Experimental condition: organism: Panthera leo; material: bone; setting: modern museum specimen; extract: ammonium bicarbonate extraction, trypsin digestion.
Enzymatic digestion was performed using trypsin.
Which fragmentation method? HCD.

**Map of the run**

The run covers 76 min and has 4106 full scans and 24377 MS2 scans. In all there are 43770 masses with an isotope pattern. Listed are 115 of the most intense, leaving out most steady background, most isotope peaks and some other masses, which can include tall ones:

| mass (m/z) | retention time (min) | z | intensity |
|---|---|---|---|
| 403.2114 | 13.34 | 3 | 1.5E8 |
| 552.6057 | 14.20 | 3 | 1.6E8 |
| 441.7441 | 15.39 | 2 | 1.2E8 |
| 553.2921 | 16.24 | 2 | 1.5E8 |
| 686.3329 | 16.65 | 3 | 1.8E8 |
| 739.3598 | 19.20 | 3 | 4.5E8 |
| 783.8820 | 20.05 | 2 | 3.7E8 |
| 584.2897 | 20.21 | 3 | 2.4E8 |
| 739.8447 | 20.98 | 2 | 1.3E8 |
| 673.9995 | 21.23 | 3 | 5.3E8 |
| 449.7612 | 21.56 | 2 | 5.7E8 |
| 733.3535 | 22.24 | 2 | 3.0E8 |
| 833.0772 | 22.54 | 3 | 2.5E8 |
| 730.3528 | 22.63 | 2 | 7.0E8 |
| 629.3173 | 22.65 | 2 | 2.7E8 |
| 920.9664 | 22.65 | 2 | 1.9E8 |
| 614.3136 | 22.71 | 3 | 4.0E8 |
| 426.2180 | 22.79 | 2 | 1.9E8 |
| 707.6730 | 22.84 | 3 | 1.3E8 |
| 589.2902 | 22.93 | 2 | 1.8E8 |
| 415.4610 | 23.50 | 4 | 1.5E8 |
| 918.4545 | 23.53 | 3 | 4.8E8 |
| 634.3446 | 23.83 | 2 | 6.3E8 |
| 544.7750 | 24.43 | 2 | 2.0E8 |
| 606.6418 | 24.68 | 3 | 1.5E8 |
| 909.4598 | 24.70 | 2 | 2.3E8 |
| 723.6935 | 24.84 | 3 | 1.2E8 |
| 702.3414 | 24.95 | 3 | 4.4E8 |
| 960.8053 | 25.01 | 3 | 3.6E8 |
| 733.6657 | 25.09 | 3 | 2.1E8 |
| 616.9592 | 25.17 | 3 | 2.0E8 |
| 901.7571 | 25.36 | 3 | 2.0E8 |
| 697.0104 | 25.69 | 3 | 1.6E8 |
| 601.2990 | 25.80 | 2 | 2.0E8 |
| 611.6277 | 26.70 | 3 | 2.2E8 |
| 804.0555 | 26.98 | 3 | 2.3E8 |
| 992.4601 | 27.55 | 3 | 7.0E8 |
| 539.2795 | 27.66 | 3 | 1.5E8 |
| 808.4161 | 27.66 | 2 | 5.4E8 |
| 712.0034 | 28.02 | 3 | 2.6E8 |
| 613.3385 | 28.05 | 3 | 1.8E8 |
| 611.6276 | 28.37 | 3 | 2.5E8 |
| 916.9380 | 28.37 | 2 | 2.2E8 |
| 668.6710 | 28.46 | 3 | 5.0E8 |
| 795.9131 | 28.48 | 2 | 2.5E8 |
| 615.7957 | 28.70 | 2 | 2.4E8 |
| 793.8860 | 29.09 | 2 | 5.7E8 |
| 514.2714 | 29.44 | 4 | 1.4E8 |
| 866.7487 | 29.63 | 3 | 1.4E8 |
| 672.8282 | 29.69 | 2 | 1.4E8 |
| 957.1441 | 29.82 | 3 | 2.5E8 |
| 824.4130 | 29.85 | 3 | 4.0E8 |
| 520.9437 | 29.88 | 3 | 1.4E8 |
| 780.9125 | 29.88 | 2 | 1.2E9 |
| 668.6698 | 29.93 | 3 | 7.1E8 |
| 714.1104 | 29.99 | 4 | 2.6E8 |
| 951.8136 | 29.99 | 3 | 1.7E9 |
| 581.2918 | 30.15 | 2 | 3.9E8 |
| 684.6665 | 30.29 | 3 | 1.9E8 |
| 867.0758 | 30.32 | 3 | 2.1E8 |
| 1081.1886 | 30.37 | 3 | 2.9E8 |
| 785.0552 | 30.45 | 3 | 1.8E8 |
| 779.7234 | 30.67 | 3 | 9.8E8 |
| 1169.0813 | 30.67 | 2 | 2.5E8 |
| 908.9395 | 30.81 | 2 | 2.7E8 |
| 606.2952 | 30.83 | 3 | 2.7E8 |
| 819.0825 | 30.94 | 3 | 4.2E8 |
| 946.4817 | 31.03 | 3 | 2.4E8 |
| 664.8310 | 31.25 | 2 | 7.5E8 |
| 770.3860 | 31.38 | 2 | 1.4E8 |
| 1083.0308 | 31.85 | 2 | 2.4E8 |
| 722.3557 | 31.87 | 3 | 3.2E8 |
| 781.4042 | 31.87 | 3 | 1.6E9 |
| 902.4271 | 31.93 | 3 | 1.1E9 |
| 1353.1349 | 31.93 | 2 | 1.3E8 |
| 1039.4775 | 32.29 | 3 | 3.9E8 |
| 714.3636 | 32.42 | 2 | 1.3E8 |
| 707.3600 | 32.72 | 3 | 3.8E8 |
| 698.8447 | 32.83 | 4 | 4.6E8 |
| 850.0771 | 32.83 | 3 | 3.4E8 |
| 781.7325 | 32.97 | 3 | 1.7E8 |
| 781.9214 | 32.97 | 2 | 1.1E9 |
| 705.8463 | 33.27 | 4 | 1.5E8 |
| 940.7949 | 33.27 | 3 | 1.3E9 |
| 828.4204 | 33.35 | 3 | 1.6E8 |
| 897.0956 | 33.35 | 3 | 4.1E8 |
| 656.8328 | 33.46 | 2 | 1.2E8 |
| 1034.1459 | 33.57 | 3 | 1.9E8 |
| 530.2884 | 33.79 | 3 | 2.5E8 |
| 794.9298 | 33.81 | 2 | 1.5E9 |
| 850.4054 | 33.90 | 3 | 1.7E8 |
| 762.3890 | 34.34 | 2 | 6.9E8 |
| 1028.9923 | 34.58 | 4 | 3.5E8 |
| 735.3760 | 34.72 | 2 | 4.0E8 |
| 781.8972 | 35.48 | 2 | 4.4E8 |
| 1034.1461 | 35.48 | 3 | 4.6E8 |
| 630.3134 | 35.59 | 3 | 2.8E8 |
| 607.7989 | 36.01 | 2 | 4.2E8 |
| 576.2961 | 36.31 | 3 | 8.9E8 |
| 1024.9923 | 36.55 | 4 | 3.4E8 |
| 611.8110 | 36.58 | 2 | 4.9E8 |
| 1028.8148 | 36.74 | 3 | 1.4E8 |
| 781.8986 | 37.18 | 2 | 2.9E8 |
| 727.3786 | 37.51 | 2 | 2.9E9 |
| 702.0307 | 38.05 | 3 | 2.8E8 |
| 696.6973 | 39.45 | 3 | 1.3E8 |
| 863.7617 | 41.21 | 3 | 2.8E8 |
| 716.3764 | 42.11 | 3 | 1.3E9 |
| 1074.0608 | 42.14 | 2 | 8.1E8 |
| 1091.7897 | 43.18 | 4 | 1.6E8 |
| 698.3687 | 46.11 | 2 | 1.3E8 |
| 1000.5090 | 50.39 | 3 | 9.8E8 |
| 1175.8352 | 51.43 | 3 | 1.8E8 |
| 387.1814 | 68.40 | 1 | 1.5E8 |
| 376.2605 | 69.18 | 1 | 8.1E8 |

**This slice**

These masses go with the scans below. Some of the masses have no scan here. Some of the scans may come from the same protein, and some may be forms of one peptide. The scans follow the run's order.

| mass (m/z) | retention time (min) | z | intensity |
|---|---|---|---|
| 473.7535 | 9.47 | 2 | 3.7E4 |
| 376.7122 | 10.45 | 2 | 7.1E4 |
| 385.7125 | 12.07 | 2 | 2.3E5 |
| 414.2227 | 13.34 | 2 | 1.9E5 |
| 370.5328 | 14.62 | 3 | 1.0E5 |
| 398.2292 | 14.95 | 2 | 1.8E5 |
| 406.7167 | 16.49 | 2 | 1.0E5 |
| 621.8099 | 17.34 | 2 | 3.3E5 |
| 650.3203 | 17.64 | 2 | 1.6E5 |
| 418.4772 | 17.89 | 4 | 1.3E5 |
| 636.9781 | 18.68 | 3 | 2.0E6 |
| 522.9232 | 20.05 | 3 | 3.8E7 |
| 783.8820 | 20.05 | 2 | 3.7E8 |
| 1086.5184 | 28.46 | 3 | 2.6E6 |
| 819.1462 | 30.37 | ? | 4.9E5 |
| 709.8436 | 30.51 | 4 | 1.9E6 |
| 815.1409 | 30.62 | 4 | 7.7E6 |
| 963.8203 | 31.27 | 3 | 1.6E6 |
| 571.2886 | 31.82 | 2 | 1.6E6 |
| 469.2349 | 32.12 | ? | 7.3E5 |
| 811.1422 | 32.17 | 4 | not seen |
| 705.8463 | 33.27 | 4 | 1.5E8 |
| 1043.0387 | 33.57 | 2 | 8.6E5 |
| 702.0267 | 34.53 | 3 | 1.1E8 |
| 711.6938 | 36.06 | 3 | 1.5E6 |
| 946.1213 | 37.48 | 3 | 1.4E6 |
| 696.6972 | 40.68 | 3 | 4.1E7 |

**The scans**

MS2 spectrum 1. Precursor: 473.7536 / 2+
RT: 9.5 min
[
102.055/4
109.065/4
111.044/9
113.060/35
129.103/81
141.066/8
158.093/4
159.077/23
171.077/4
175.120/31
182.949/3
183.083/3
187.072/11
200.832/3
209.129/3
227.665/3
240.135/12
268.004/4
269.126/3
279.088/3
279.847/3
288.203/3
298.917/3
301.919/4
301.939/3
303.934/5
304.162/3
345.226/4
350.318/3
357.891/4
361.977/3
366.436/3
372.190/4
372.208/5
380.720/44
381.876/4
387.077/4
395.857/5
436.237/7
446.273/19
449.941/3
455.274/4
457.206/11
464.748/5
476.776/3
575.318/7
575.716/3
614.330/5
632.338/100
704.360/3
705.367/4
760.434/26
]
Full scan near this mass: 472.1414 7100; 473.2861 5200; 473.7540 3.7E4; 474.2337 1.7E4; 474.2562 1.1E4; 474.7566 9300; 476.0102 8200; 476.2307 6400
Assignment: GEKGETGLR, probability 99%
Assigned peaks:
102.055	Imm-E
158.093	y(1)-NH3
159.077	a(2)
175.120	y(1)
187.072	b(2)
288.203	y(2)
345.226	y(3)
372.190	b(4)
372.208	y(7)-NH3^2
380.720	y(7)^2
436.237	y(8)-H2O^2
446.273	y(4)
464.748	precursor-H2O^2
575.318	y(5)
614.330	y(6)-H2O
632.338	y(6)
760.434	y(7)

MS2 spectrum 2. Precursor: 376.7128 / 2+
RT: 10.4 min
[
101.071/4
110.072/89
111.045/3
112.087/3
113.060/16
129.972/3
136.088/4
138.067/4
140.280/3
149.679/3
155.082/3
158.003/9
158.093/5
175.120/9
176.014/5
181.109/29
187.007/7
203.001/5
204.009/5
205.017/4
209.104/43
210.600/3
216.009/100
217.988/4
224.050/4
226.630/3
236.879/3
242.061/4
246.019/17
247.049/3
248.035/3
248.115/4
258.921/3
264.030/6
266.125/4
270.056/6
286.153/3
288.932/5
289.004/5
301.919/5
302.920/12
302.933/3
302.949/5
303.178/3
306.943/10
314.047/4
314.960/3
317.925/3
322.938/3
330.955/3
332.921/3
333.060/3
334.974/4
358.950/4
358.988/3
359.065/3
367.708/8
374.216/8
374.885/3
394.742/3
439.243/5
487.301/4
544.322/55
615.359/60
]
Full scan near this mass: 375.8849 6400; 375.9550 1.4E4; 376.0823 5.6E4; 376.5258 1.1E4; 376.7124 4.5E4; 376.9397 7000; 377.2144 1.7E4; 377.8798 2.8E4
Assignment: HAGLAGAR, probability 99%
Assigned peaks:
110.072	Imm-H
112.087	Imm-R-NH3
158.093	y(1)-NH3
175.120	y(1)
181.109	a(2)
209.104	b(2)
248.115	b(3)-H2O
266.125	b(3)
286.153	y(3)-NH3
303.178	y(3)
367.708	precursor-H2O^2
374.216	y(4)
487.301	y(5)
544.322	y(6)
615.359	y(7)

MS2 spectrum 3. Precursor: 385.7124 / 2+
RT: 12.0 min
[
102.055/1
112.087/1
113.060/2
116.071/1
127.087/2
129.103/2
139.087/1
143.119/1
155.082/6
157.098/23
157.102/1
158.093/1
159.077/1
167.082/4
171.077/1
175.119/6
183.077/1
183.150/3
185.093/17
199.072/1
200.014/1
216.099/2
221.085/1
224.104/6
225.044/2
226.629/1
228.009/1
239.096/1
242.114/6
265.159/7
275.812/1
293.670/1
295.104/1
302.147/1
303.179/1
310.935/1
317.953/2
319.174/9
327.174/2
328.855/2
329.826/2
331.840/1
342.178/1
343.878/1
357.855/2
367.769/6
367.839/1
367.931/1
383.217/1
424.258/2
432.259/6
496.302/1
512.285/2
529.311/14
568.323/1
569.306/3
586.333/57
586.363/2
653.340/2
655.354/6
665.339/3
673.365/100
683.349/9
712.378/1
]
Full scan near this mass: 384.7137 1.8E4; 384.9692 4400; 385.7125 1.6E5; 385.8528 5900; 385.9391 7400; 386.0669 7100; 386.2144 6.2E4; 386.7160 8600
Assignment: PSGPIGSR, probability 99%
Assigned peaks:
112.087	Imm-R-NH3
127.087	int GP-CO
155.082	int GP
157.098	a(2)
158.093	y(1)-NH3
167.082	b(2)-H2O
175.119	y(1)
185.093	b(2)
224.104	b(3)-H2O
242.114	b(3)
265.159	y(5)^2
293.670	y(6)^2
302.147	y(3)-NH3
319.174	y(3)
432.259	y(4)
512.285	y(5)-NH3
529.311	y(5)
568.323	y(6)-H2O
569.306	y(6)-NH3
586.333	y(6)
655.354	y(7)-H2O
673.365	y(7)

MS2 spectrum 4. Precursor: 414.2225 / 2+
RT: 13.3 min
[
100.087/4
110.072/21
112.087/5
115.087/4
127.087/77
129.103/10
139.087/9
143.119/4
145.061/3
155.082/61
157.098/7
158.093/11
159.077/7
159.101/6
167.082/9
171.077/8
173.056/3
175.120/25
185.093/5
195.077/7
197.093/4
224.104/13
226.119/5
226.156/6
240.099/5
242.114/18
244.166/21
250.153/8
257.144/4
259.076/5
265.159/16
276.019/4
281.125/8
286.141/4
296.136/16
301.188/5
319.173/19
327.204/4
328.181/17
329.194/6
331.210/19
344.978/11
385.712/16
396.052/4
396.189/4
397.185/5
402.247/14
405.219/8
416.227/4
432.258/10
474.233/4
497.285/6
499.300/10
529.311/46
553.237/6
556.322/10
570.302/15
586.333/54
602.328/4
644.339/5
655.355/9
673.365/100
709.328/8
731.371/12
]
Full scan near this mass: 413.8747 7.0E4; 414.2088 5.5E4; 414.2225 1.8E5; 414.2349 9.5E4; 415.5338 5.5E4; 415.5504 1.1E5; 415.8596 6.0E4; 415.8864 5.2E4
Relative to scan 3, this peptide measures about 57.02 Da heavier. Shared peaks include that scan's y(1), y(3), y(4), y(5), y(5)^2, y(6) and y(7). Moved by the same mass: scan 3's b(2) to 242.114 (b(3) here).
Assignment: GPSGPIGSR, probability 99%
Assigned peaks:
112.087	Imm-R-NH3
127.087	a(2)
145.061	int SG
155.082	b(2)
157.098	int PS-CO
158.093	y(1)-NH3
167.082	int PS-H2O
175.120	y(1)
185.093	int PS
224.104	b(3)-H2O
242.114	b(3)
265.159	y(5)^2
281.125	b(4)-H2O
319.173	y(3)
328.181	y(7)-H2O^2
385.712	y(8)^2
396.189	b(5)
405.219	precursor-H2O^2
432.258	y(4)
529.311	y(5)
586.333	y(6)
655.355	y(7)-H2O
673.365	y(7)

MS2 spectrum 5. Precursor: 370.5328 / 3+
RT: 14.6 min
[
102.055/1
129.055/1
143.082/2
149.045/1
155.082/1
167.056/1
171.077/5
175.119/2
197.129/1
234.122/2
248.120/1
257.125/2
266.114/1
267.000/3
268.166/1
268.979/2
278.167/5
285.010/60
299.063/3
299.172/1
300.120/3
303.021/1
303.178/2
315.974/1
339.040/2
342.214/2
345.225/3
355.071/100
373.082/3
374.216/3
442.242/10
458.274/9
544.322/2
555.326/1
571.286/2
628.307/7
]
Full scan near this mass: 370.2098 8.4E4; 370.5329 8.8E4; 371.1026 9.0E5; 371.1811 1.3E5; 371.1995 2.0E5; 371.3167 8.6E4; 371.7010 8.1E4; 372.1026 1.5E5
Compared with scan 2, this peptide measures about 357.17 Da heavier. Shared peaks include scan 2's y(1), y(3), y(4) and y(6).
Assignment: GDKGHAGLAGAR, probability 80%
Assigned peaks:
171.077	b(4)-NH3^2
175.119	y(1)
248.120	b(5)^2
303.178	y(3)
374.216	y(4)
544.322	y(6)

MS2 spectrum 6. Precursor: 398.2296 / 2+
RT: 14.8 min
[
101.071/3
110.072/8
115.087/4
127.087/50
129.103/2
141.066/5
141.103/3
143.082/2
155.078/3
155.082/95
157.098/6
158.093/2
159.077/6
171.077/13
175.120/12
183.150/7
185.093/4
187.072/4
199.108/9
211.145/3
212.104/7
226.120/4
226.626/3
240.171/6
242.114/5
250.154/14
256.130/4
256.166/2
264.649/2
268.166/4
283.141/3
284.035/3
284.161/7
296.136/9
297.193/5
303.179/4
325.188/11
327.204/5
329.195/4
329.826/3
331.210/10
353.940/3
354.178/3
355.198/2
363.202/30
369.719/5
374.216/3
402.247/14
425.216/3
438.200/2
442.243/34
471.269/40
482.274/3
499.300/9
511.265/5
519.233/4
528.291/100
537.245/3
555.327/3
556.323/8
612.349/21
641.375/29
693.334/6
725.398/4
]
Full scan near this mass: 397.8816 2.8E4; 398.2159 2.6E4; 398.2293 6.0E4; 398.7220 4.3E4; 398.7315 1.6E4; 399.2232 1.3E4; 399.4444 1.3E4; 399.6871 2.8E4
Assignment: GPIGPAGAR, probability 99%
Assigned peaks:
127.087	a(2)
155.082	b(2)
158.093	y(1)-NH3
175.120	y(1)
183.150	int PI-CO
211.145	int PI
226.120	int GPA
240.171	a(3)
250.154	b(3)-H2O
264.649	y(6)^2
268.166	b(3)
283.141	int GPAG
297.193	a(4)
303.179	y(3)
325.188	b(4)
369.719	y(8)^2
374.216	y(4)
471.269	y(5)
511.265	y(6)-NH3
528.291	y(6)
641.375	y(7)

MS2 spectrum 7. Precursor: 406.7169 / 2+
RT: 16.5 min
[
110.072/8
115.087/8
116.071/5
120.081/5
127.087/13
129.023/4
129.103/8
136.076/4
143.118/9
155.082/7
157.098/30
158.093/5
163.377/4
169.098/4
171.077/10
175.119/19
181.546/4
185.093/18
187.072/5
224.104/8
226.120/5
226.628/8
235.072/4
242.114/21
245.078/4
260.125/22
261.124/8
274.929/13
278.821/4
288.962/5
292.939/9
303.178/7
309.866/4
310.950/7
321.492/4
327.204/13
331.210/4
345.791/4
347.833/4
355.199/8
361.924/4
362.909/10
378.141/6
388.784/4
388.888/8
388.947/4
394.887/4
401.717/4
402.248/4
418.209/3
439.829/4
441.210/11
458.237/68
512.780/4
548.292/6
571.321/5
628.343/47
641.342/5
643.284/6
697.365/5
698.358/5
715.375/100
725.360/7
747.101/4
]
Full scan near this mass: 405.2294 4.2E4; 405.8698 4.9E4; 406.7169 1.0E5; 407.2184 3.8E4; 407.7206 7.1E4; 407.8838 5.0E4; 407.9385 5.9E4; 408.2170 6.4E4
Assignment: PSGLPGER, probability 99%
Assigned peaks:
127.087	int PG-CO
155.082	int PG
157.098	a(2)
158.093	y(1)-NH3
175.119	y(1)
185.093	b(2)
187.072	int GE
224.104	b(3)-H2O
242.114	b(3)
327.204	a(4)
355.199	b(4)
441.210	y(4)-NH3
458.237	y(4)
571.321	y(5)
628.343	y(6)
697.365	y(7)-H2O
715.375	y(7)

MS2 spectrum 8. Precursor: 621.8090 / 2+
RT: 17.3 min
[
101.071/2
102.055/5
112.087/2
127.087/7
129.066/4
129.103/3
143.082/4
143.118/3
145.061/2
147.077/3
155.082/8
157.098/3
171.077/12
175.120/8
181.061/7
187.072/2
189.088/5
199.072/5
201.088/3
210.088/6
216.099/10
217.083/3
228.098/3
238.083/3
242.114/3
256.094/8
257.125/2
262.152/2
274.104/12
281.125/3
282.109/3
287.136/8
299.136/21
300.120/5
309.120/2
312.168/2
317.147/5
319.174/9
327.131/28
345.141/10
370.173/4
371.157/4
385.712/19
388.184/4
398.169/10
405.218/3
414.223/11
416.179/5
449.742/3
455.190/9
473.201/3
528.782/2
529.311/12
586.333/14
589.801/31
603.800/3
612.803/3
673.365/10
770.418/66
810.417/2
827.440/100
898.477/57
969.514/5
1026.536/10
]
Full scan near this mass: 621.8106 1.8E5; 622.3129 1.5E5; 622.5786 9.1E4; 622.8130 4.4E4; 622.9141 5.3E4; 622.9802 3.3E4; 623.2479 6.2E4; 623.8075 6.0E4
Relative to scan 4, this peptide measures about 415.17 Da heavier. Recurring here: that scan's y(1), y(3), y(5), y(6), y(7) and y(8)^2.
Assignment: ESGAAGPSGPIGSR, probability 99%
Assigned peaks:
101.071	int GA-CO
102.055	a(1)
112.087	Imm-R-NH3
127.087	int GP-CO
129.066	int GA
143.082	int AA
145.061	int SG
155.082	int GP
175.120	y(1)
189.088	a(2)
199.072	b(2)-H2O
216.099	int SGA
217.083	b(2)
242.114	int GPS
256.094	b(3)-H2O
257.125	int GAAG
262.152	y(2)
274.104	b(3)
287.136	int SGAA
299.136	int GPSG
317.147	a(4)
319.174	y(3)
327.131	b(4)-H2O
345.141	b(4)
385.712	y(8)^2
388.184	a(5)
398.169	b(5)-H2O
405.218	y(9)-H2O^2
414.223	y(9)^2
416.179	b(5)
449.742	y(10)^2
455.190	b(6)-H2O
473.201	b(6)
529.311	y(5)
586.333	y(6)
612.803	precursor-H2O^2
673.365	y(7)
770.418	y(8)
810.417	y(9)-NH3
827.440	y(9)
898.477	y(10)
969.514	y(11)
1026.536	y(12)

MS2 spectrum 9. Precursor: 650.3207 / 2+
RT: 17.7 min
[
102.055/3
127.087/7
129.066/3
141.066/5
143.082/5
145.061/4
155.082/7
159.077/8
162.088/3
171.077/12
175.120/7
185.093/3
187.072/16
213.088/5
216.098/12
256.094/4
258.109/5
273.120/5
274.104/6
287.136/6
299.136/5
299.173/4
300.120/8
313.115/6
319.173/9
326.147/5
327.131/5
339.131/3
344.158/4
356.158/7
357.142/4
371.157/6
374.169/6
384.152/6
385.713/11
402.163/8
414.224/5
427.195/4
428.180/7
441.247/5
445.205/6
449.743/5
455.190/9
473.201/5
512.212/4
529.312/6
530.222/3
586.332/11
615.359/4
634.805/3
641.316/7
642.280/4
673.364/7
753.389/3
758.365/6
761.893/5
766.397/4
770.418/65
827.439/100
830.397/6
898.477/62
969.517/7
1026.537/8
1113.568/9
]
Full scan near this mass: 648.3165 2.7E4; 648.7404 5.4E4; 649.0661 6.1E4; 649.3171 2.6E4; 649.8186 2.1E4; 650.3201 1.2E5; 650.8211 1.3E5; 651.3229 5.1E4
Compared with scan 8, this peptide measures about 57.02 Da heavier. Recurring here: scan 8's y(8), y(8)^2, y(9), y(9)^2, y(10), y(10)^2, y(11) and y(12). Moved by the same mass: that scan's b(2) to 274.104 (b(3) here), b(4) to 402.163 (b(5) here), b(5) to 473.201 (b(6) here), b(6) to 530.222 (b(7) here).
Assignment: GESGAAGPSGPIGSR, probability 99%
Assigned peaks:
102.055	Imm-E
127.087	int GP-CO
129.066	int GA
143.082	int AA
145.061	int SG
155.082	int GP
159.077	a(2)
175.120	y(1)
185.093	int PS
187.072	b(2)
216.098	int SGA
256.094	b(3)-H2O
274.104	b(3)
287.136	int SGAA
299.136	int GPSG
313.115	b(4)-H2O
319.173	y(3)
374.169	a(5)
384.152	b(5)-H2O
385.713	y(8)^2
402.163	b(5)
414.224	y(9)^2
445.205	a(6)
449.743	y(10)^2
455.190	b(6)-H2O
473.201	b(6)
512.212	b(7)-H2O
529.312	y(5)
530.222	b(7)
586.332	y(6)
641.316	precursor-H2O^2
673.364	y(7)
753.389	y(8)-NH3
770.418	y(8)
827.439	y(9)
898.477	y(10)
969.517	y(11)
1026.537	y(12)
1113.568	y(13)

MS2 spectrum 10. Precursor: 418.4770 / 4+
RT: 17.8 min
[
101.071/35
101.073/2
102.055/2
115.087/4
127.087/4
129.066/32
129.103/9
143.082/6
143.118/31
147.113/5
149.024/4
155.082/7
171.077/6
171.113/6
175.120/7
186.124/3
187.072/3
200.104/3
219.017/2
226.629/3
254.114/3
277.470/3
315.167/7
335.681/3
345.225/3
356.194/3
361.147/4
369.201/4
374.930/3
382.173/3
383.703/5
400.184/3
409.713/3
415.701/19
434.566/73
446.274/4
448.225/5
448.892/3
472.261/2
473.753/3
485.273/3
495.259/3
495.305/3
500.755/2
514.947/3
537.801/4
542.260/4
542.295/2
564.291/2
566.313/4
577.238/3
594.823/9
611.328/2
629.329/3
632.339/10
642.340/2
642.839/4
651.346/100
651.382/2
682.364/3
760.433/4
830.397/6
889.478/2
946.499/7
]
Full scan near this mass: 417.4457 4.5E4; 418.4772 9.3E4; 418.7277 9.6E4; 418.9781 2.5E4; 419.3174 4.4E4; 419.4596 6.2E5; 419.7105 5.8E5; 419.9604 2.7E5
Against scan 1, this peptide measures about 724.39 Da heavier. Recurring here: scan 1's y(1), y(3), y(4), y(6) and y(7).
Assignment: GAAGIP[+15.9949]GGKGEKGETGLR, probability 90%
Assigned peaks:
101.071	a(2)
102.055	Imm-E
115.087	int AA-CO
129.066	b(2)
143.082	int AA
143.118	int GI-CO
171.077	int P[+15.9949]G
171.113	int GI
175.120	y(1)
186.124	int GK
187.072	int GE
200.104	b(3)
315.167	int KGE
345.225	y(3)
356.194	int P[+15.9949]GGK
434.566	y(13)^3
446.274	y(4)
472.261	y(14)^3
473.753	y(9)^2
514.947	y(16)^3
537.801	y(10)^2
542.260	int P[+15.9949]GGKGE
566.313	y(11)^2
594.823	y(12)^2
632.339	y(6)
642.340	y(13)-H2O^2
642.839	y(13)-NH3^2
651.346	y(13)^2
760.433	y(7)
889.478	y(8)
946.499	y(9)

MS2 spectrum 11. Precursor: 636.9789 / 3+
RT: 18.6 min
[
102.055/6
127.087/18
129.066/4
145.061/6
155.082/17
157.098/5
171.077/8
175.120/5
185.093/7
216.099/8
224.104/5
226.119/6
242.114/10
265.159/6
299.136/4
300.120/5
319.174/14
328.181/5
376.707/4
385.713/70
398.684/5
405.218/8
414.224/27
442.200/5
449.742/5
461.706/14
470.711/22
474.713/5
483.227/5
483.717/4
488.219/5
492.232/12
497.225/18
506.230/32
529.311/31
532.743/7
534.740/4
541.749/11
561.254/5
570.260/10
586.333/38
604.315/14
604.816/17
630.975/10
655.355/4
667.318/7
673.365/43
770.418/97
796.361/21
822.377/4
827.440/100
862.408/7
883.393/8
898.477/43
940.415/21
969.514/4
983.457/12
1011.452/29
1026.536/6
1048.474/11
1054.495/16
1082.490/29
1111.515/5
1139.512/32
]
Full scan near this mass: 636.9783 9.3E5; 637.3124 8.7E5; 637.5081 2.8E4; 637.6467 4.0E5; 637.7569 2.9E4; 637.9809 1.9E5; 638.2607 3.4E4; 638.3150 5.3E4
Relative to scan 9, this peptide measures about 609.29 Da heavier. Shared peaks include scan 9's y(8), y(8)^2, y(9), y(9)^2, y(10), y(10)^2, y(11) and y(12). Shifted by that mass: scan 9's b(2) to 796.361 (b(8) here), b(3) to 883.393 (b(9) here), b(5) to 1011.452 (b(11) here), b(6) to 1082.490 (b(12) here), b(7) to 1139.512 (b(13) here).
Assignment: GERGPP[+15.9949]GESGAAGPSGPIGSR, probability 65%
Assigned peaks:
102.055	Imm-E
127.087	int GP-CO
129.066	int GA
145.061	int SG
155.082	int GP
157.098	int PS-CO
171.077	int P[+15.9949]G
175.120	y(1)
185.093	int PS
216.099	int SGA
224.104	int GPS-H2O
226.119	int AGP
242.114	int GPS
265.159	y(5)^2
299.136	int GPSG
300.120	int P[+15.9949]GE
319.174	y(3)
328.181	y(7)-H2O^2
376.707	y(8)-H2O^2
385.713	y(8)^2
398.684	b(8)^2
405.218	y(9)-H2O^2
414.224	y(9)^2
442.200	b(9)^2
449.742	y(10)^2
461.706	b(10)-H2O^2
470.711	b(10)^2
497.225	b(11)-H2O^2
506.230	b(11)^2
529.311	y(5)
532.743	b(12)-H2O^2
541.749	b(12)^2
561.254	b(13)-H2O^2
570.260	b(13)^2
586.333	y(6)
630.975	precursor-H2O^3
655.355	y(7)-H2O
667.318	b(7)
673.365	y(7)
770.418	y(8)
796.361	b(8)
827.440	y(9)
883.393	b(9)
898.477	y(10)
940.415	b(10)
969.514	y(11)
983.457	a(11)
1011.452	b(11)
1026.536	y(12)
1054.495	a(12)
1082.490	b(12)
1111.515	a(13)
1139.512	b(13)

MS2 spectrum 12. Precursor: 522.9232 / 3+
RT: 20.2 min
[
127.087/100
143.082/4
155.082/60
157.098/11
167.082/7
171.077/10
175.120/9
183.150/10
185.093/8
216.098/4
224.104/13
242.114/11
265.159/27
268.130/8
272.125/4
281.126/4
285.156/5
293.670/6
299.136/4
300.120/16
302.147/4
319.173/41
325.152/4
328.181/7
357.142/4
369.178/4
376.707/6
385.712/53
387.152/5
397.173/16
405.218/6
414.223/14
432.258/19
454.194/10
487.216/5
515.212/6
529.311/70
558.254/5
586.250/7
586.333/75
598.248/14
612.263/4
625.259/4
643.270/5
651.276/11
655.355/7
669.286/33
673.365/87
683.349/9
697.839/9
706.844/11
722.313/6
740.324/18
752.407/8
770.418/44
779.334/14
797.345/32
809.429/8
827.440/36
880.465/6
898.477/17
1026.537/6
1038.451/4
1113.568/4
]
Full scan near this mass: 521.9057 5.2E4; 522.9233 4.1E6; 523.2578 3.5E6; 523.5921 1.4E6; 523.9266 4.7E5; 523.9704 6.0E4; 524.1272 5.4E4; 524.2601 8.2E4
Against scan 9, this peptide measures about 267.12 Da heavier. The peaks in common include that scan's y(7), y(8), y(8)^2, y(9), y(9)^2, y(10), y(12) and y(13). Moved by the same mass: that scan's b(2) to 454.194 (b(5) here), b(5) to 669.286 (b(8) here), b(6) to 740.324 (b(9) here), b(7) to 797.345 (b(10) here).
Assignment: GPP[+15.9949]GESGAAGPSGPIGSR, probability 85%
Assigned peaks:
127.087	a(2)
143.082	int AA
155.082	b(2)
157.098	int PS-CO
167.082	int PS-H2O
171.077	int P[+15.9949]G
175.120	y(1)
185.093	int PS
216.098	int SGA
224.104	int GPS-H2O
242.114	int GPS
265.159	y(5)^2
268.130	b(3)
285.156	y(6)-NH3^2
293.670	y(6)^2
299.136	int GPSG
300.120	int P[+15.9949]GE
302.147	y(3)-NH3
319.173	y(3)
325.152	b(4)
328.181	y(7)-H2O^2
376.707	y(8)-H2O^2
385.712	y(8)^2
387.152	int P[+15.9949]GES
397.173	int PP[+15.9949]GE
405.218	y(9)-H2O^2
414.223	y(9)^2
432.258	y(4)
454.194	b(5)
515.212	int P[+15.9949]GESGA
529.311	y(5)
586.333	y(6)
598.248	b(7)
651.276	b(8)-H2O
655.355	y(7)-H2O
669.286	b(8)
673.365	y(7)
697.839	y(16)-H2O^2
706.844	y(16)^2
722.313	b(9)-H2O
740.324	b(9)
752.407	y(8)-H2O
770.418	y(8)
779.334	b(10)-H2O
797.345	b(10)
809.429	y(9)-H2O
827.440	y(9)
880.465	y(10)-H2O
898.477	y(10)
1026.537	y(12)
1038.451	b(13)
1113.568	y(13)

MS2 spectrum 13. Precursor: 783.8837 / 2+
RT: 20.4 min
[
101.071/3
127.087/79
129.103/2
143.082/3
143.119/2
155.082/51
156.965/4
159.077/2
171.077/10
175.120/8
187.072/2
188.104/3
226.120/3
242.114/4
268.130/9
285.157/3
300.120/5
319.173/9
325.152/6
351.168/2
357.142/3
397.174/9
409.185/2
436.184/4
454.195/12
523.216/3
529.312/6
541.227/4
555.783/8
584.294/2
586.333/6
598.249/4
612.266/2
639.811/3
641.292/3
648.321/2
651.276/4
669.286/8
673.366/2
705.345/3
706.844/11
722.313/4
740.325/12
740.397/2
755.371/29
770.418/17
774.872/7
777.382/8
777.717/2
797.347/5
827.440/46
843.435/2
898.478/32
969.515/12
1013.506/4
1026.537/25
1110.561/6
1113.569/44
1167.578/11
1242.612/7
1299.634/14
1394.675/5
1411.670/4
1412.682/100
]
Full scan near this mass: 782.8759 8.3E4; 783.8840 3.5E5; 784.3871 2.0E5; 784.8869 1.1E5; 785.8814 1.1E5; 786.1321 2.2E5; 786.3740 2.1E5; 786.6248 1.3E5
Same neutral mass as scan 12, in a different charge state and at about the same time. Shared peaks include that scan's y(6), y(7), y(8), y(9), y(10), y(12), y(13) and y(16)^2.
Assignment: GPP[+15.9949]GESGAAGPSGPIGSR, probability 90%
Assigned peaks:
127.087	a(2)
143.082	int AA
155.082	b(2)
159.077	int GE-CO
171.077	int P[+15.9949]G
175.120	y(1)
187.072	int GE
226.120	int AGP
242.114	int GPS
268.130	b(3)
300.120	int P[+15.9949]GE
319.173	y(3)
325.152	b(4)
397.174	int PP[+15.9949]GE
436.184	b(5)-H2O
454.195	b(5)
523.216	b(6)-H2O
529.312	y(5)
541.227	b(6)
586.333	y(6)
598.249	b(7)
641.292	a(8)
651.276	b(8)-H2O
669.286	b(8)
673.366	y(7)
706.844	y(16)^2
722.313	b(9)-H2O
740.325	b(9)
755.371	y(17)^2
770.418	y(8)
774.872	precursor-H2O^2
797.347	b(10)
827.440	y(9)
898.478	y(10)
969.515	y(11)
1026.537	y(12)
1113.569	y(13)
1242.612	y(14)
1299.634	y(15)
1394.675	y(16)-H2O
1412.682	y(16)

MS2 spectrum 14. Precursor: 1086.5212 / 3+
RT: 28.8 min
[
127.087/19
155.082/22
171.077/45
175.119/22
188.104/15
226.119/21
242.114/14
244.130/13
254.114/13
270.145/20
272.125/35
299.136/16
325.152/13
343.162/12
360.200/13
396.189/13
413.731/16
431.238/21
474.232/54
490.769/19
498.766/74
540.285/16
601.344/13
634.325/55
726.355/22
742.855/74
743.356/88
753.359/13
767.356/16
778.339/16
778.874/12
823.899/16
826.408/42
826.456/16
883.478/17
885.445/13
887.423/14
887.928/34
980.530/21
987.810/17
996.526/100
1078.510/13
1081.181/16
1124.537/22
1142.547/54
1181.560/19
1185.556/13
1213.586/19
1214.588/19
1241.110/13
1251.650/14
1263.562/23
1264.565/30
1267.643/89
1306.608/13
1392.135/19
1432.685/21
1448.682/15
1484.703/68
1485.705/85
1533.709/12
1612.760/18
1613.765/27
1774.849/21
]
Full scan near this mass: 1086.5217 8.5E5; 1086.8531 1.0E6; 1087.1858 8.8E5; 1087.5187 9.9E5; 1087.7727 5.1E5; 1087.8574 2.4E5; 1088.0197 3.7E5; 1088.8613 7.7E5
Assignment: GPSGPP[+15.9949]GPDGNKGEP[+15.9949]GVLGAP[+15.9949]GTAGP[+15.9949]SGPSGLP[+15.9949]GER, probability 35%
Assigned peaks:
127.087	a(2)
155.082	b(2)
175.119	y(1)
242.114	b(3)
254.114	int P[+15.9949]GT-H2O
270.145	int P[+15.9949]GV
272.125	int P[+15.9949]GT
299.136	b(4)
325.152	int GPP[+15.9949]G
343.162	int AP[+15.9949]GT
396.189	b(5)
474.232	y(4)
742.855	y(16)^2
743.356	y(16)^2 isotope
778.339	b(9)
885.445	y(9)
887.423	b(20)^2
1078.510	b(25)-NH3^2
1124.537	y(12)-H2O
1142.547	y(12)
1213.586	y(13)
1214.588	y(13) isotope
1263.562	b(14)
1264.565	b(14) isotope
1484.703	y(16)
1485.705	y(16) isotope
1533.709	b(35)-NH3^2
1612.760	y(18)
1613.765	y(18) isotope

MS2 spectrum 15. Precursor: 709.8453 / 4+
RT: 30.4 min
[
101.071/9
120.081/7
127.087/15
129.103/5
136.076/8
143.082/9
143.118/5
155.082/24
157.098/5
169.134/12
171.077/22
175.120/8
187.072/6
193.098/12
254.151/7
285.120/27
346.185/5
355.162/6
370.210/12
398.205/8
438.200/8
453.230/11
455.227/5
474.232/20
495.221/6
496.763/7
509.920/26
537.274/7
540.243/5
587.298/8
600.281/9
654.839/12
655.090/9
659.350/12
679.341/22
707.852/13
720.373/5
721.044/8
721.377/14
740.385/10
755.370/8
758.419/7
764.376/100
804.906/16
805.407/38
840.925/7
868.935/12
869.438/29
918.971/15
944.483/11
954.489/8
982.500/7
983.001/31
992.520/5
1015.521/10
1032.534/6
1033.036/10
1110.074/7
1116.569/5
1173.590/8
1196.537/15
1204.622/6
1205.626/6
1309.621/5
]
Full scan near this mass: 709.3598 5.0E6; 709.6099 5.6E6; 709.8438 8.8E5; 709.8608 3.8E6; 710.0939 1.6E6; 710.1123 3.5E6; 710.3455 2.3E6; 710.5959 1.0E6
Assignment: GEQGPAGPP[+15.9949]GFQGLP[+15.9949]GP[+15.9949]AGTAGEVGKP[+15.9949]GER, probability 35%
Assigned peaks:
101.071	Imm-Q
120.081	Imm-F
127.087	int GP-CO
129.103	int VG-CO
143.082	int P[+15.9949]G-CO
155.082	int GP
157.098	int VG
171.077	int P[+15.9949]G
175.120	y(1)
187.072	b(2)
355.162	int P[+15.9949]GP[+15.9949]A
453.230	y(14)^3
474.232	y(4)
509.920	y(16)^3
540.243	b(6)
587.298	y(12)^2
600.281	int PP[+15.9949]GFQG
659.350	y(6)
679.341	y(14)^2
707.852	y(15)^2
755.370	y(16)-H2O^2
758.419	y(7)
764.376	y(16)^2
944.483	y(9)
1015.521	y(10)
1116.569	y(11)
1173.590	y(12)
1196.537	b(13)
1309.621	b(14)

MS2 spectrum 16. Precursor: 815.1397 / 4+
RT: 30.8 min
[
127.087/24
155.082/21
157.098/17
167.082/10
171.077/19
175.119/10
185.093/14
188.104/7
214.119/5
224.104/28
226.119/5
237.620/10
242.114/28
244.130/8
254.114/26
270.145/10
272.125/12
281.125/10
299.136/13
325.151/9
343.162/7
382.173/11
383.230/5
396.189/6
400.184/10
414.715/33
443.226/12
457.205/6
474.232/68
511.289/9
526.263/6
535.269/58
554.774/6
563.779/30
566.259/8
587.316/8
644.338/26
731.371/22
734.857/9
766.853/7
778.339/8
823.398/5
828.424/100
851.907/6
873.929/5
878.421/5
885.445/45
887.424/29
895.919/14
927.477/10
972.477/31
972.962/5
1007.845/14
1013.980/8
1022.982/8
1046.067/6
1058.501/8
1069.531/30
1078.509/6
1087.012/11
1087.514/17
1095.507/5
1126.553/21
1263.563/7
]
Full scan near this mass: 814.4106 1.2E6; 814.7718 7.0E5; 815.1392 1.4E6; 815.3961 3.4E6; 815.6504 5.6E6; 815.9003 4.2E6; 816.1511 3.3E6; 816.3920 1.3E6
Assignment: GPSGPP[+15.9949]GPDGNKGEP[+15.9949]GVLGAP[+15.9949]GTAGP[+15.9949]SGPSGLP[+15.9949]GER, probability 55% / GPSGPP[+15.9949]GP[+15.9949]DGNKGEP[+15.9949]GVLGAP[+15.9949]GTAGPSGPSGLP[+15.9949]GER, probability 15%
Assigned peaks under the best match:
127.087	a(2)
155.082	b(2)
157.098	int GV
167.082	int PS-H2O
171.077	int P[+15.9949]G
175.119	y(1)
185.093	int PS
214.119	a(3)
224.104	b(3)-H2O
237.620	y(4)^2
242.114	b(3)
254.114	int P[+15.9949]GT-H2O
270.145	int P[+15.9949]GV
272.125	int P[+15.9949]GT
281.125	b(4)-H2O
299.136	b(4)
325.151	int GPP[+15.9949]G
343.162	int AP[+15.9949]GT
383.230	int P[+15.9949]GVL
396.189	b(5)
400.184	int P[+15.9949]GTAG
414.715	y(8)^2
443.226	y(9)^2
457.205	y(4)-NH3
474.232	y(4)
511.289	int P[+15.9949]GVLGA
566.259	b(7)
587.316	y(5)
644.338	y(6)
731.371	y(7)
766.853	b(17)^2
778.339	b(9)
823.398	b(18)^2
828.424	y(8)
851.907	b(19)^2
878.421	b(20)-H2O^2
885.445	y(9)
887.424	b(20)^2
972.477	y(10)
1013.980	b(23)-H2O^2
1022.982	b(23)^2
1058.501	b(24)^2
1078.509	b(25)-NH3^2
1087.012	b(25)^2
1087.514	b(25)^2 isotope
1263.563	b(14)

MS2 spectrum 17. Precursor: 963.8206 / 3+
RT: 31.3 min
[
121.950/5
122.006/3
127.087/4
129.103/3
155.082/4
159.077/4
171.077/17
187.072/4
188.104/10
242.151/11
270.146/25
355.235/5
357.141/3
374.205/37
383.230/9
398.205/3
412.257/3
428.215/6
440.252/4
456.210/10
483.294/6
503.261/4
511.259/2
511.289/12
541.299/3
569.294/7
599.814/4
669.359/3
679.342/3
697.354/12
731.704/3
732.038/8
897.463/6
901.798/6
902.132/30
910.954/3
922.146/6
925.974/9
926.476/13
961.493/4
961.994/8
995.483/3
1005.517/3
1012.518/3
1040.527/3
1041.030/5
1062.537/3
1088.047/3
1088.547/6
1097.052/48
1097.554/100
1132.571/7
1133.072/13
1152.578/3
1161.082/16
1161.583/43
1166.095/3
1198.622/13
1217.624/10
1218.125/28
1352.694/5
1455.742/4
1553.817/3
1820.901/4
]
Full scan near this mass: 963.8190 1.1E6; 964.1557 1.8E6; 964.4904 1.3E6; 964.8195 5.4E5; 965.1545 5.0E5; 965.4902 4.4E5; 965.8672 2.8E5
Assignment: GEP[+15.9949]GVLGAP[+15.9949]GTAGPSGPSGLP[+15.9949]GERGAAGIP[+15.9949]GGK, probability 40%
Assigned peaks:
129.103	y(1)-H2O
159.077	a(2)
187.072	b(2)
242.151	int LGA
270.146	int P[+15.9949]GV
357.141	b(4)
374.205	y(4)
383.230	int P[+15.9949]GVL
428.215	a(5)
440.252	int P[+15.9949]GVLG
456.210	b(5)
511.289	int P[+15.9949]GVLGA
541.299	a(6)
569.294	b(6)
599.814	y(13)^2
669.359	y(8)-NH3
679.342	b(8)-H2O
697.354	b(8)
897.463	y(20)^2
901.798	y(31)^3
925.974	y(21)^2
926.476	y(21)^2 isotope
961.493	y(22)^2
961.994	y(22)^2 isotope
1040.527	y(24)^2
1041.030	y(24)^2 isotope
1088.047	y(25)-H2O^2
1088.547	y(25)-NH3^2
1097.052	y(25)^2
1097.554	y(25)^2 isotope
1132.571	y(26)^2
1133.072	y(26)^2 isotope
1152.578	y(27)-NH3^2
1161.082	y(27)^2
1198.622	y(13)
1217.624	y(28)^2

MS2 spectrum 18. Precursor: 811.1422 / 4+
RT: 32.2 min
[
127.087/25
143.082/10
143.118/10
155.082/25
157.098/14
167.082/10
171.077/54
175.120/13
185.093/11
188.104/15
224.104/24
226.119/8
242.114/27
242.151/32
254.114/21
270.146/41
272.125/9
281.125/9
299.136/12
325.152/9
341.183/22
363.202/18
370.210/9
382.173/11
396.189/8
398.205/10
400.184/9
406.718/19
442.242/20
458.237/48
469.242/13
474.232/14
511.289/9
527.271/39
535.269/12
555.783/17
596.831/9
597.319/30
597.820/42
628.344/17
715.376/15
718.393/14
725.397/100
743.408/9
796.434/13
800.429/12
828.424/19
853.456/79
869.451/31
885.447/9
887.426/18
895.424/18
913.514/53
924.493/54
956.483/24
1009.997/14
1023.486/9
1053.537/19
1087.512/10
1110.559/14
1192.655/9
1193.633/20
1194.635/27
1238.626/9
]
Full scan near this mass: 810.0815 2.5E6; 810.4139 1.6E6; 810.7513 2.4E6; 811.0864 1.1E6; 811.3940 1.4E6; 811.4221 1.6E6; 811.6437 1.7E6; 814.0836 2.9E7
Assignment: no confident match

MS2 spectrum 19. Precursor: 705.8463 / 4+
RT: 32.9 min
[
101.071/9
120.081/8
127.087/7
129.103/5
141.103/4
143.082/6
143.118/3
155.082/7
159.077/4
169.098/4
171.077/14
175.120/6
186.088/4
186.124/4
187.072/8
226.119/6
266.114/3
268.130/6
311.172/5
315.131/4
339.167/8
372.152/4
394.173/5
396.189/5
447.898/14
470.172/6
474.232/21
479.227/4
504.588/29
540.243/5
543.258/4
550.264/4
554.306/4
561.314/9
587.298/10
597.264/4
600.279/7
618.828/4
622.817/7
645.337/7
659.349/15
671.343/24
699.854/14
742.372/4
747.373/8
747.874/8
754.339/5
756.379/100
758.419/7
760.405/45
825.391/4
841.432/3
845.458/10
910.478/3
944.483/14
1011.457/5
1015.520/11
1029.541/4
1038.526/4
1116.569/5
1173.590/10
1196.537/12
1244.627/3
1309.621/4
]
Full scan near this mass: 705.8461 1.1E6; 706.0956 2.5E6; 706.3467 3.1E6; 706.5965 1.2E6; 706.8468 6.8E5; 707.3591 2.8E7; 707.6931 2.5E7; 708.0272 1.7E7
Assignment: GEQGPAGPP[+15.9949]GFQGLP[+15.9949]GPAGTAGEVGKP[+15.9949]GER, probability 65%
Assigned peaks:
101.071	Imm-Q
120.081	Imm-F
127.087	int GP-CO
141.103	int PA-CO
143.082	int P[+15.9949]G-CO
155.082	int GP
159.077	a(2)
169.098	int PA
171.077	int P[+15.9949]G
175.120	y(1)
186.088	int QG
186.124	int GK
187.072	b(2)
226.119	int GPA
268.130	int GPP[+15.9949]
315.131	b(3)
339.167	int AGPP[+15.9949]
372.152	b(4)
396.189	int P[+15.9949]GPAG
447.898	y(14)^3
474.232	y(4)
504.588	y(16)^3
540.243	b(6)
543.258	int PP[+15.9949]GFQ
587.298	y(12)^2
597.264	b(7)
600.279	int PP[+15.9949]GFQG
622.817	y(13)^2
659.349	y(6)
671.343	y(14)^2
699.854	y(15)^2
747.373	y(16)-H2O^2
747.874	y(16)-H2O^2 isotope
756.379	y(16)^2
758.419	y(7)
841.432	y(18)^2
944.483	y(9)
1011.457	b(11)
1015.520	y(10)
1116.569	y(11)
1173.590	y(12)
1196.537	b(13)
1244.627	y(13)
1309.621	b(14)

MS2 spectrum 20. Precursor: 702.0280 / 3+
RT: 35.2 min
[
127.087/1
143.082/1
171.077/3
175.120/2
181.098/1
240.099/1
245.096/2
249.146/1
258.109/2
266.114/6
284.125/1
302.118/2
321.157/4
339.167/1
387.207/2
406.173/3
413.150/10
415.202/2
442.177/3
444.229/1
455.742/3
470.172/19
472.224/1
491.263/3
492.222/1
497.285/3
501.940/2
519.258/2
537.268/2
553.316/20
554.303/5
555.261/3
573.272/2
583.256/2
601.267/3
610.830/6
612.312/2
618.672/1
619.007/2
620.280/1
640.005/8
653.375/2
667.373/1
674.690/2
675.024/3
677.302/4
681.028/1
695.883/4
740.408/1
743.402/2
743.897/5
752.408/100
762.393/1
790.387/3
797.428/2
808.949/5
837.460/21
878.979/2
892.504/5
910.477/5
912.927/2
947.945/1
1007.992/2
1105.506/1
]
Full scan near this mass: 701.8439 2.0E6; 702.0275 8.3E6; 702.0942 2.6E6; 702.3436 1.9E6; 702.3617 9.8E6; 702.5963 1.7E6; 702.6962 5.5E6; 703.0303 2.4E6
Assignment: EGPM[+15.9949]GLP[+15.9949]GIDGRPGPIGPAGAR, probability 40%
Assigned peaks:
143.082	int P[+15.9949]G-CO
171.077	int P[+15.9949]G
175.120	y(1)
245.096	int PM[+15.9949]
266.114	b(3)-H2O
284.125	b(3)
302.118	int GPM[+15.9949]
413.150	b(4)-H2O
415.202	int PM[+15.9949]GL
470.172	b(5)-H2O
537.268	b(6)-CH4SO
553.316	y(12)^2
573.272	a(6)
583.256	b(6)-H2O
601.267	b(6)
610.830	y(13)^2
612.312	int P[+15.9949]GIDGR
640.005	y(20)^3
667.373	y(14)^2
695.883	y(15)^2
743.402	y(16)-H2O^2
743.897	y(16)-NH3^2
752.408	y(16)^2
808.949	y(17)^2
837.460	y(18)^2
892.504	y(10)

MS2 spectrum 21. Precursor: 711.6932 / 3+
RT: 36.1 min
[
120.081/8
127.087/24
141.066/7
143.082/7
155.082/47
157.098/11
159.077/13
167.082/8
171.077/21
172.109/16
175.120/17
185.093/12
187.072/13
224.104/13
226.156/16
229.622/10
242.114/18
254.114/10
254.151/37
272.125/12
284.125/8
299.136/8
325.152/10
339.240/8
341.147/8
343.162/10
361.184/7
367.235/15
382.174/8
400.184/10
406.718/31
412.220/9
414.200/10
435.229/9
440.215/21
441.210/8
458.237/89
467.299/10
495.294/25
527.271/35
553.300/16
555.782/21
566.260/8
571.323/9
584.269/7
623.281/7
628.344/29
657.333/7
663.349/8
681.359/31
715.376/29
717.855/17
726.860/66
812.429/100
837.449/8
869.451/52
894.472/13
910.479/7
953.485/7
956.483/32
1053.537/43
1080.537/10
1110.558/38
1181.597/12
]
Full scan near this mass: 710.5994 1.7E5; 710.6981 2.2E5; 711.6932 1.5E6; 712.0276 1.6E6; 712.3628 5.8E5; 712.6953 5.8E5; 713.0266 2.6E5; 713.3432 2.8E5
Compared with scan 7, this peptide measures about 1320.64 Da heavier. Shared peaks include scan 7's y(1), y(4), y(5), y(6) and y(7).
Assignment: GEPGVLGAP[+15.9949]GTAGPSGPSGLPGER, probability 70%
Assigned peaks:
127.087	int PG-CO
143.082	int P[+15.9949]G-CO
155.082	int PG
157.098	int GV
159.077	a(2)
171.077	int P[+15.9949]G
175.120	y(1)
185.093	int AP[+15.9949]
187.072	b(2)
229.622	y(4)^2
242.114	int GAP[+15.9949]
254.114	int P[+15.9949]GT-H2O
254.151	int PGV
272.125	int P[+15.9949]GT
284.125	b(3)
299.136	int GAP[+15.9949]G
341.147	b(4)
343.162	int AP[+15.9949]GT
361.184	y(3)
367.235	int PGVL
400.184	int P[+15.9949]GTAG
406.718	y(8)^2
412.220	a(5)
435.229	y(9)^2
440.215	b(5)
441.210	y(4)-NH3
458.237	y(4)
495.294	int PGVLGA
527.271	y(11)^2
553.300	b(6)
555.782	y(12)^2
571.323	y(5)
628.344	y(6)
663.349	b(8)-H2O
681.359	b(8)
715.376	y(7)
717.855	y(16)-H2O^2
726.860	y(16)^2
812.429	y(8)
869.451	y(9)
956.483	y(10)
1053.537	y(11)
1080.537	b(13)
1110.558	y(12)
1181.597	y(13)

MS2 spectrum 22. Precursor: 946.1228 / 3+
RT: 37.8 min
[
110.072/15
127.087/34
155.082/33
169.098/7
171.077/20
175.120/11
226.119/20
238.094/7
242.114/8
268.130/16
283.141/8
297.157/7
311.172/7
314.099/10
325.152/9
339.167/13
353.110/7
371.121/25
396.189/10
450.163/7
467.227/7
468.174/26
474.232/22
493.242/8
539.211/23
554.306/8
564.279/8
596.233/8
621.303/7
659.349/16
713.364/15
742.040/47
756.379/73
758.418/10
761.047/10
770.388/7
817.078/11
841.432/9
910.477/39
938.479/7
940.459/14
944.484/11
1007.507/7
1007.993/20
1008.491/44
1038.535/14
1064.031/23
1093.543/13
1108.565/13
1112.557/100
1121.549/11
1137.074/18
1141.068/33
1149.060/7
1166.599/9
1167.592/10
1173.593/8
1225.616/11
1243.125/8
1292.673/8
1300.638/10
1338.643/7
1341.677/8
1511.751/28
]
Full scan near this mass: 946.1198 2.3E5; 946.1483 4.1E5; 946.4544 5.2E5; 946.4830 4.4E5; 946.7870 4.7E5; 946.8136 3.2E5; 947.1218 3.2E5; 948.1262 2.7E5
Assignment: no reliable match

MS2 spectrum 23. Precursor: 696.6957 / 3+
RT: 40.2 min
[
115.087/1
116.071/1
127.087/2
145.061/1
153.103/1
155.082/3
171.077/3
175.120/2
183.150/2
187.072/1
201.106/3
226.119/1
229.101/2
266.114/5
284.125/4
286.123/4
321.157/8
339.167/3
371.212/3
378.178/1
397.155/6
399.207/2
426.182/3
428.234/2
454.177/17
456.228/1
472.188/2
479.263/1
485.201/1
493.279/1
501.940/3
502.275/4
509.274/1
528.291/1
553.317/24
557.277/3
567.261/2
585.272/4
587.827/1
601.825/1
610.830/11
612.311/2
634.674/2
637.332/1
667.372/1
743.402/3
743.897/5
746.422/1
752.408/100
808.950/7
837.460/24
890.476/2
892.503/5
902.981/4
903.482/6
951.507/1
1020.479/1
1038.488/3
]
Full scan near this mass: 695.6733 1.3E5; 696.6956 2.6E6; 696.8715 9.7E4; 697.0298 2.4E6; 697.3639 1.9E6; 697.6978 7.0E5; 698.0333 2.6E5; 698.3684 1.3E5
Assignment: EGPMGLP[+15.9949]GIDGRPGPIGPAGAR, probability 75%
Assigned peaks:
127.087	int GP-CO
155.082	int GP
171.077	int P[+15.9949]G
175.120	y(1)
187.072	b(2)
201.106	int PM-CO
226.119	int GPA
229.101	int PM
266.114	b(3)-H2O
284.125	b(3)
286.123	int GPM
397.155	b(4)-H2O
399.207	int PMGL
454.177	b(5)-H2O
472.188	b(5)
493.279	int PIGPAG
528.291	y(6)
553.317	y(12)^2
557.277	a(6)
567.261	b(6)-H2O
585.272	b(6)
601.825	y(13)-H2O^2
610.830	y(13)^2
612.311	int P[+15.9949]GIDGR
634.674	y(20)^3
667.372	y(14)^2
743.402	y(16)-H2O^2
743.897	y(16)-NH3^2
752.408	y(16)^2
808.950	y(17)^2
837.460	y(18)^2
892.503	y(10)
902.981	y(19)^2
903.482	y(19)^2 isotope
951.507	y(20)^2

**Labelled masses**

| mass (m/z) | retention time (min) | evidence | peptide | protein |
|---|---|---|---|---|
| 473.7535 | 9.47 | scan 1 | GEKGETGLR | COL1A2 |
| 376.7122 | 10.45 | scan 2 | HAGLAGAR | COL1A2 |
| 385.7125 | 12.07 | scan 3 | PSGPIGSR | COL1A2 |
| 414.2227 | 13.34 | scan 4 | GPSGPIGSR | COL1A2 |
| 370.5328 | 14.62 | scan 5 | GDKGHAGLAGAR (uncertain) | COL1A2, if the peptide is right |
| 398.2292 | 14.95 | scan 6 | GPIGPAGAR | COL1A2 |
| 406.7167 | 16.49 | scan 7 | PSGLPGER | COL1A2 |
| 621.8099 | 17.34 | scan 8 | ESGAAGPSGPIGSR | COL1A2 |
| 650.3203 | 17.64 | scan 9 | GESGAAGPSGPIGSR | COL1A2 |
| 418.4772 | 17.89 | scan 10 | GAAGIP[+15.9949]GGKGEKGETGLR | COL1A2 |
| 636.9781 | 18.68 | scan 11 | GERGPP[+15.9949]GESGAAGPSGPIGSR (uncertain) | COL1A2, if the peptide is right |
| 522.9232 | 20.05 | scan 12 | GPP[+15.9949]GESGAAGPSGPIGSR | COL1A2 |
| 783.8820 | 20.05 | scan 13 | GPP[+15.9949]GESGAAGPSGPIGSR | COL1A2 |
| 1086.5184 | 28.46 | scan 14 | GPSGPP[+15.9949]GPDGNKGEP[+15.9949]GVLGAP[+15.9949]GTAGP[+15.9949]SGPSGLP[+15.9949]GER (only a guess) | COL1A2, if the peptide is right |
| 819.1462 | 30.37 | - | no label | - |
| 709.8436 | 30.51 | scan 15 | GEQGPAGPP[+15.9949]GFQGLP[+15.9949]GP[+15.9949]AGTAGEVGKP[+15.9949]GER (only a guess) | COL1A2, if the peptide is right |
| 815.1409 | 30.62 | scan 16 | GPSGPP[+15.9949]GPDGNKGEP[+15.9949]GVLGAP[+15.9949]GTAGP[+15.9949]SGPSGLP[+15.9949]GER (uncertain) | COL1A2, if the peptide is right |
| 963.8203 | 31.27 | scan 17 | GEP[+15.9949]GVLGAP[+15.9949]GTAGPSGPSGLP[+15.9949]GERGAAGIP[+15.9949]GGK (only a guess) | COL1A2, if the peptide is right |
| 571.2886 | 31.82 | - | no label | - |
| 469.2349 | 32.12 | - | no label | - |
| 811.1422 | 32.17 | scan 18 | no label | - |
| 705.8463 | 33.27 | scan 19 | GEQGPAGPP[+15.9949]GFQGLP[+15.9949]GPAGTAGEVGKP[+15.9949]GER (uncertain) | COL1A2, if the peptide is right |
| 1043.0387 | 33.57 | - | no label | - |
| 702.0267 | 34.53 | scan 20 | EGPM[+15.9949]GLP[+15.9949]GIDGRPGPIGPAGAR (only a guess) | COL1A2, if the peptide is right |
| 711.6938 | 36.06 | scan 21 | GEPGVLGAP[+15.9949]GTAGPSGPSGLPGER (uncertain) | COL1A2, if the peptide is right |
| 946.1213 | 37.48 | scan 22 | no label | - |
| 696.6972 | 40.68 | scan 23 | EGPMGLP[+15.9949]GIDGRPGPIGPAGAR (uncertain) | COL1A2, if the peptide is right |

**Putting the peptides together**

- Scans 1, 2, 3, 4, 6, 7, 8, 9, 10, 12 and 13: 10 peptides of Collagen type I alpha 2 chain (COL1A2, A0A8C8XMR9, Panthera leo). These scans cover residues 479-487, 513-520, 593-610 and 639-664 of its 1367 residues. Scans 5, 11, 14, 15, 16, 17, 19, 20, 21 and 23 may belong here too.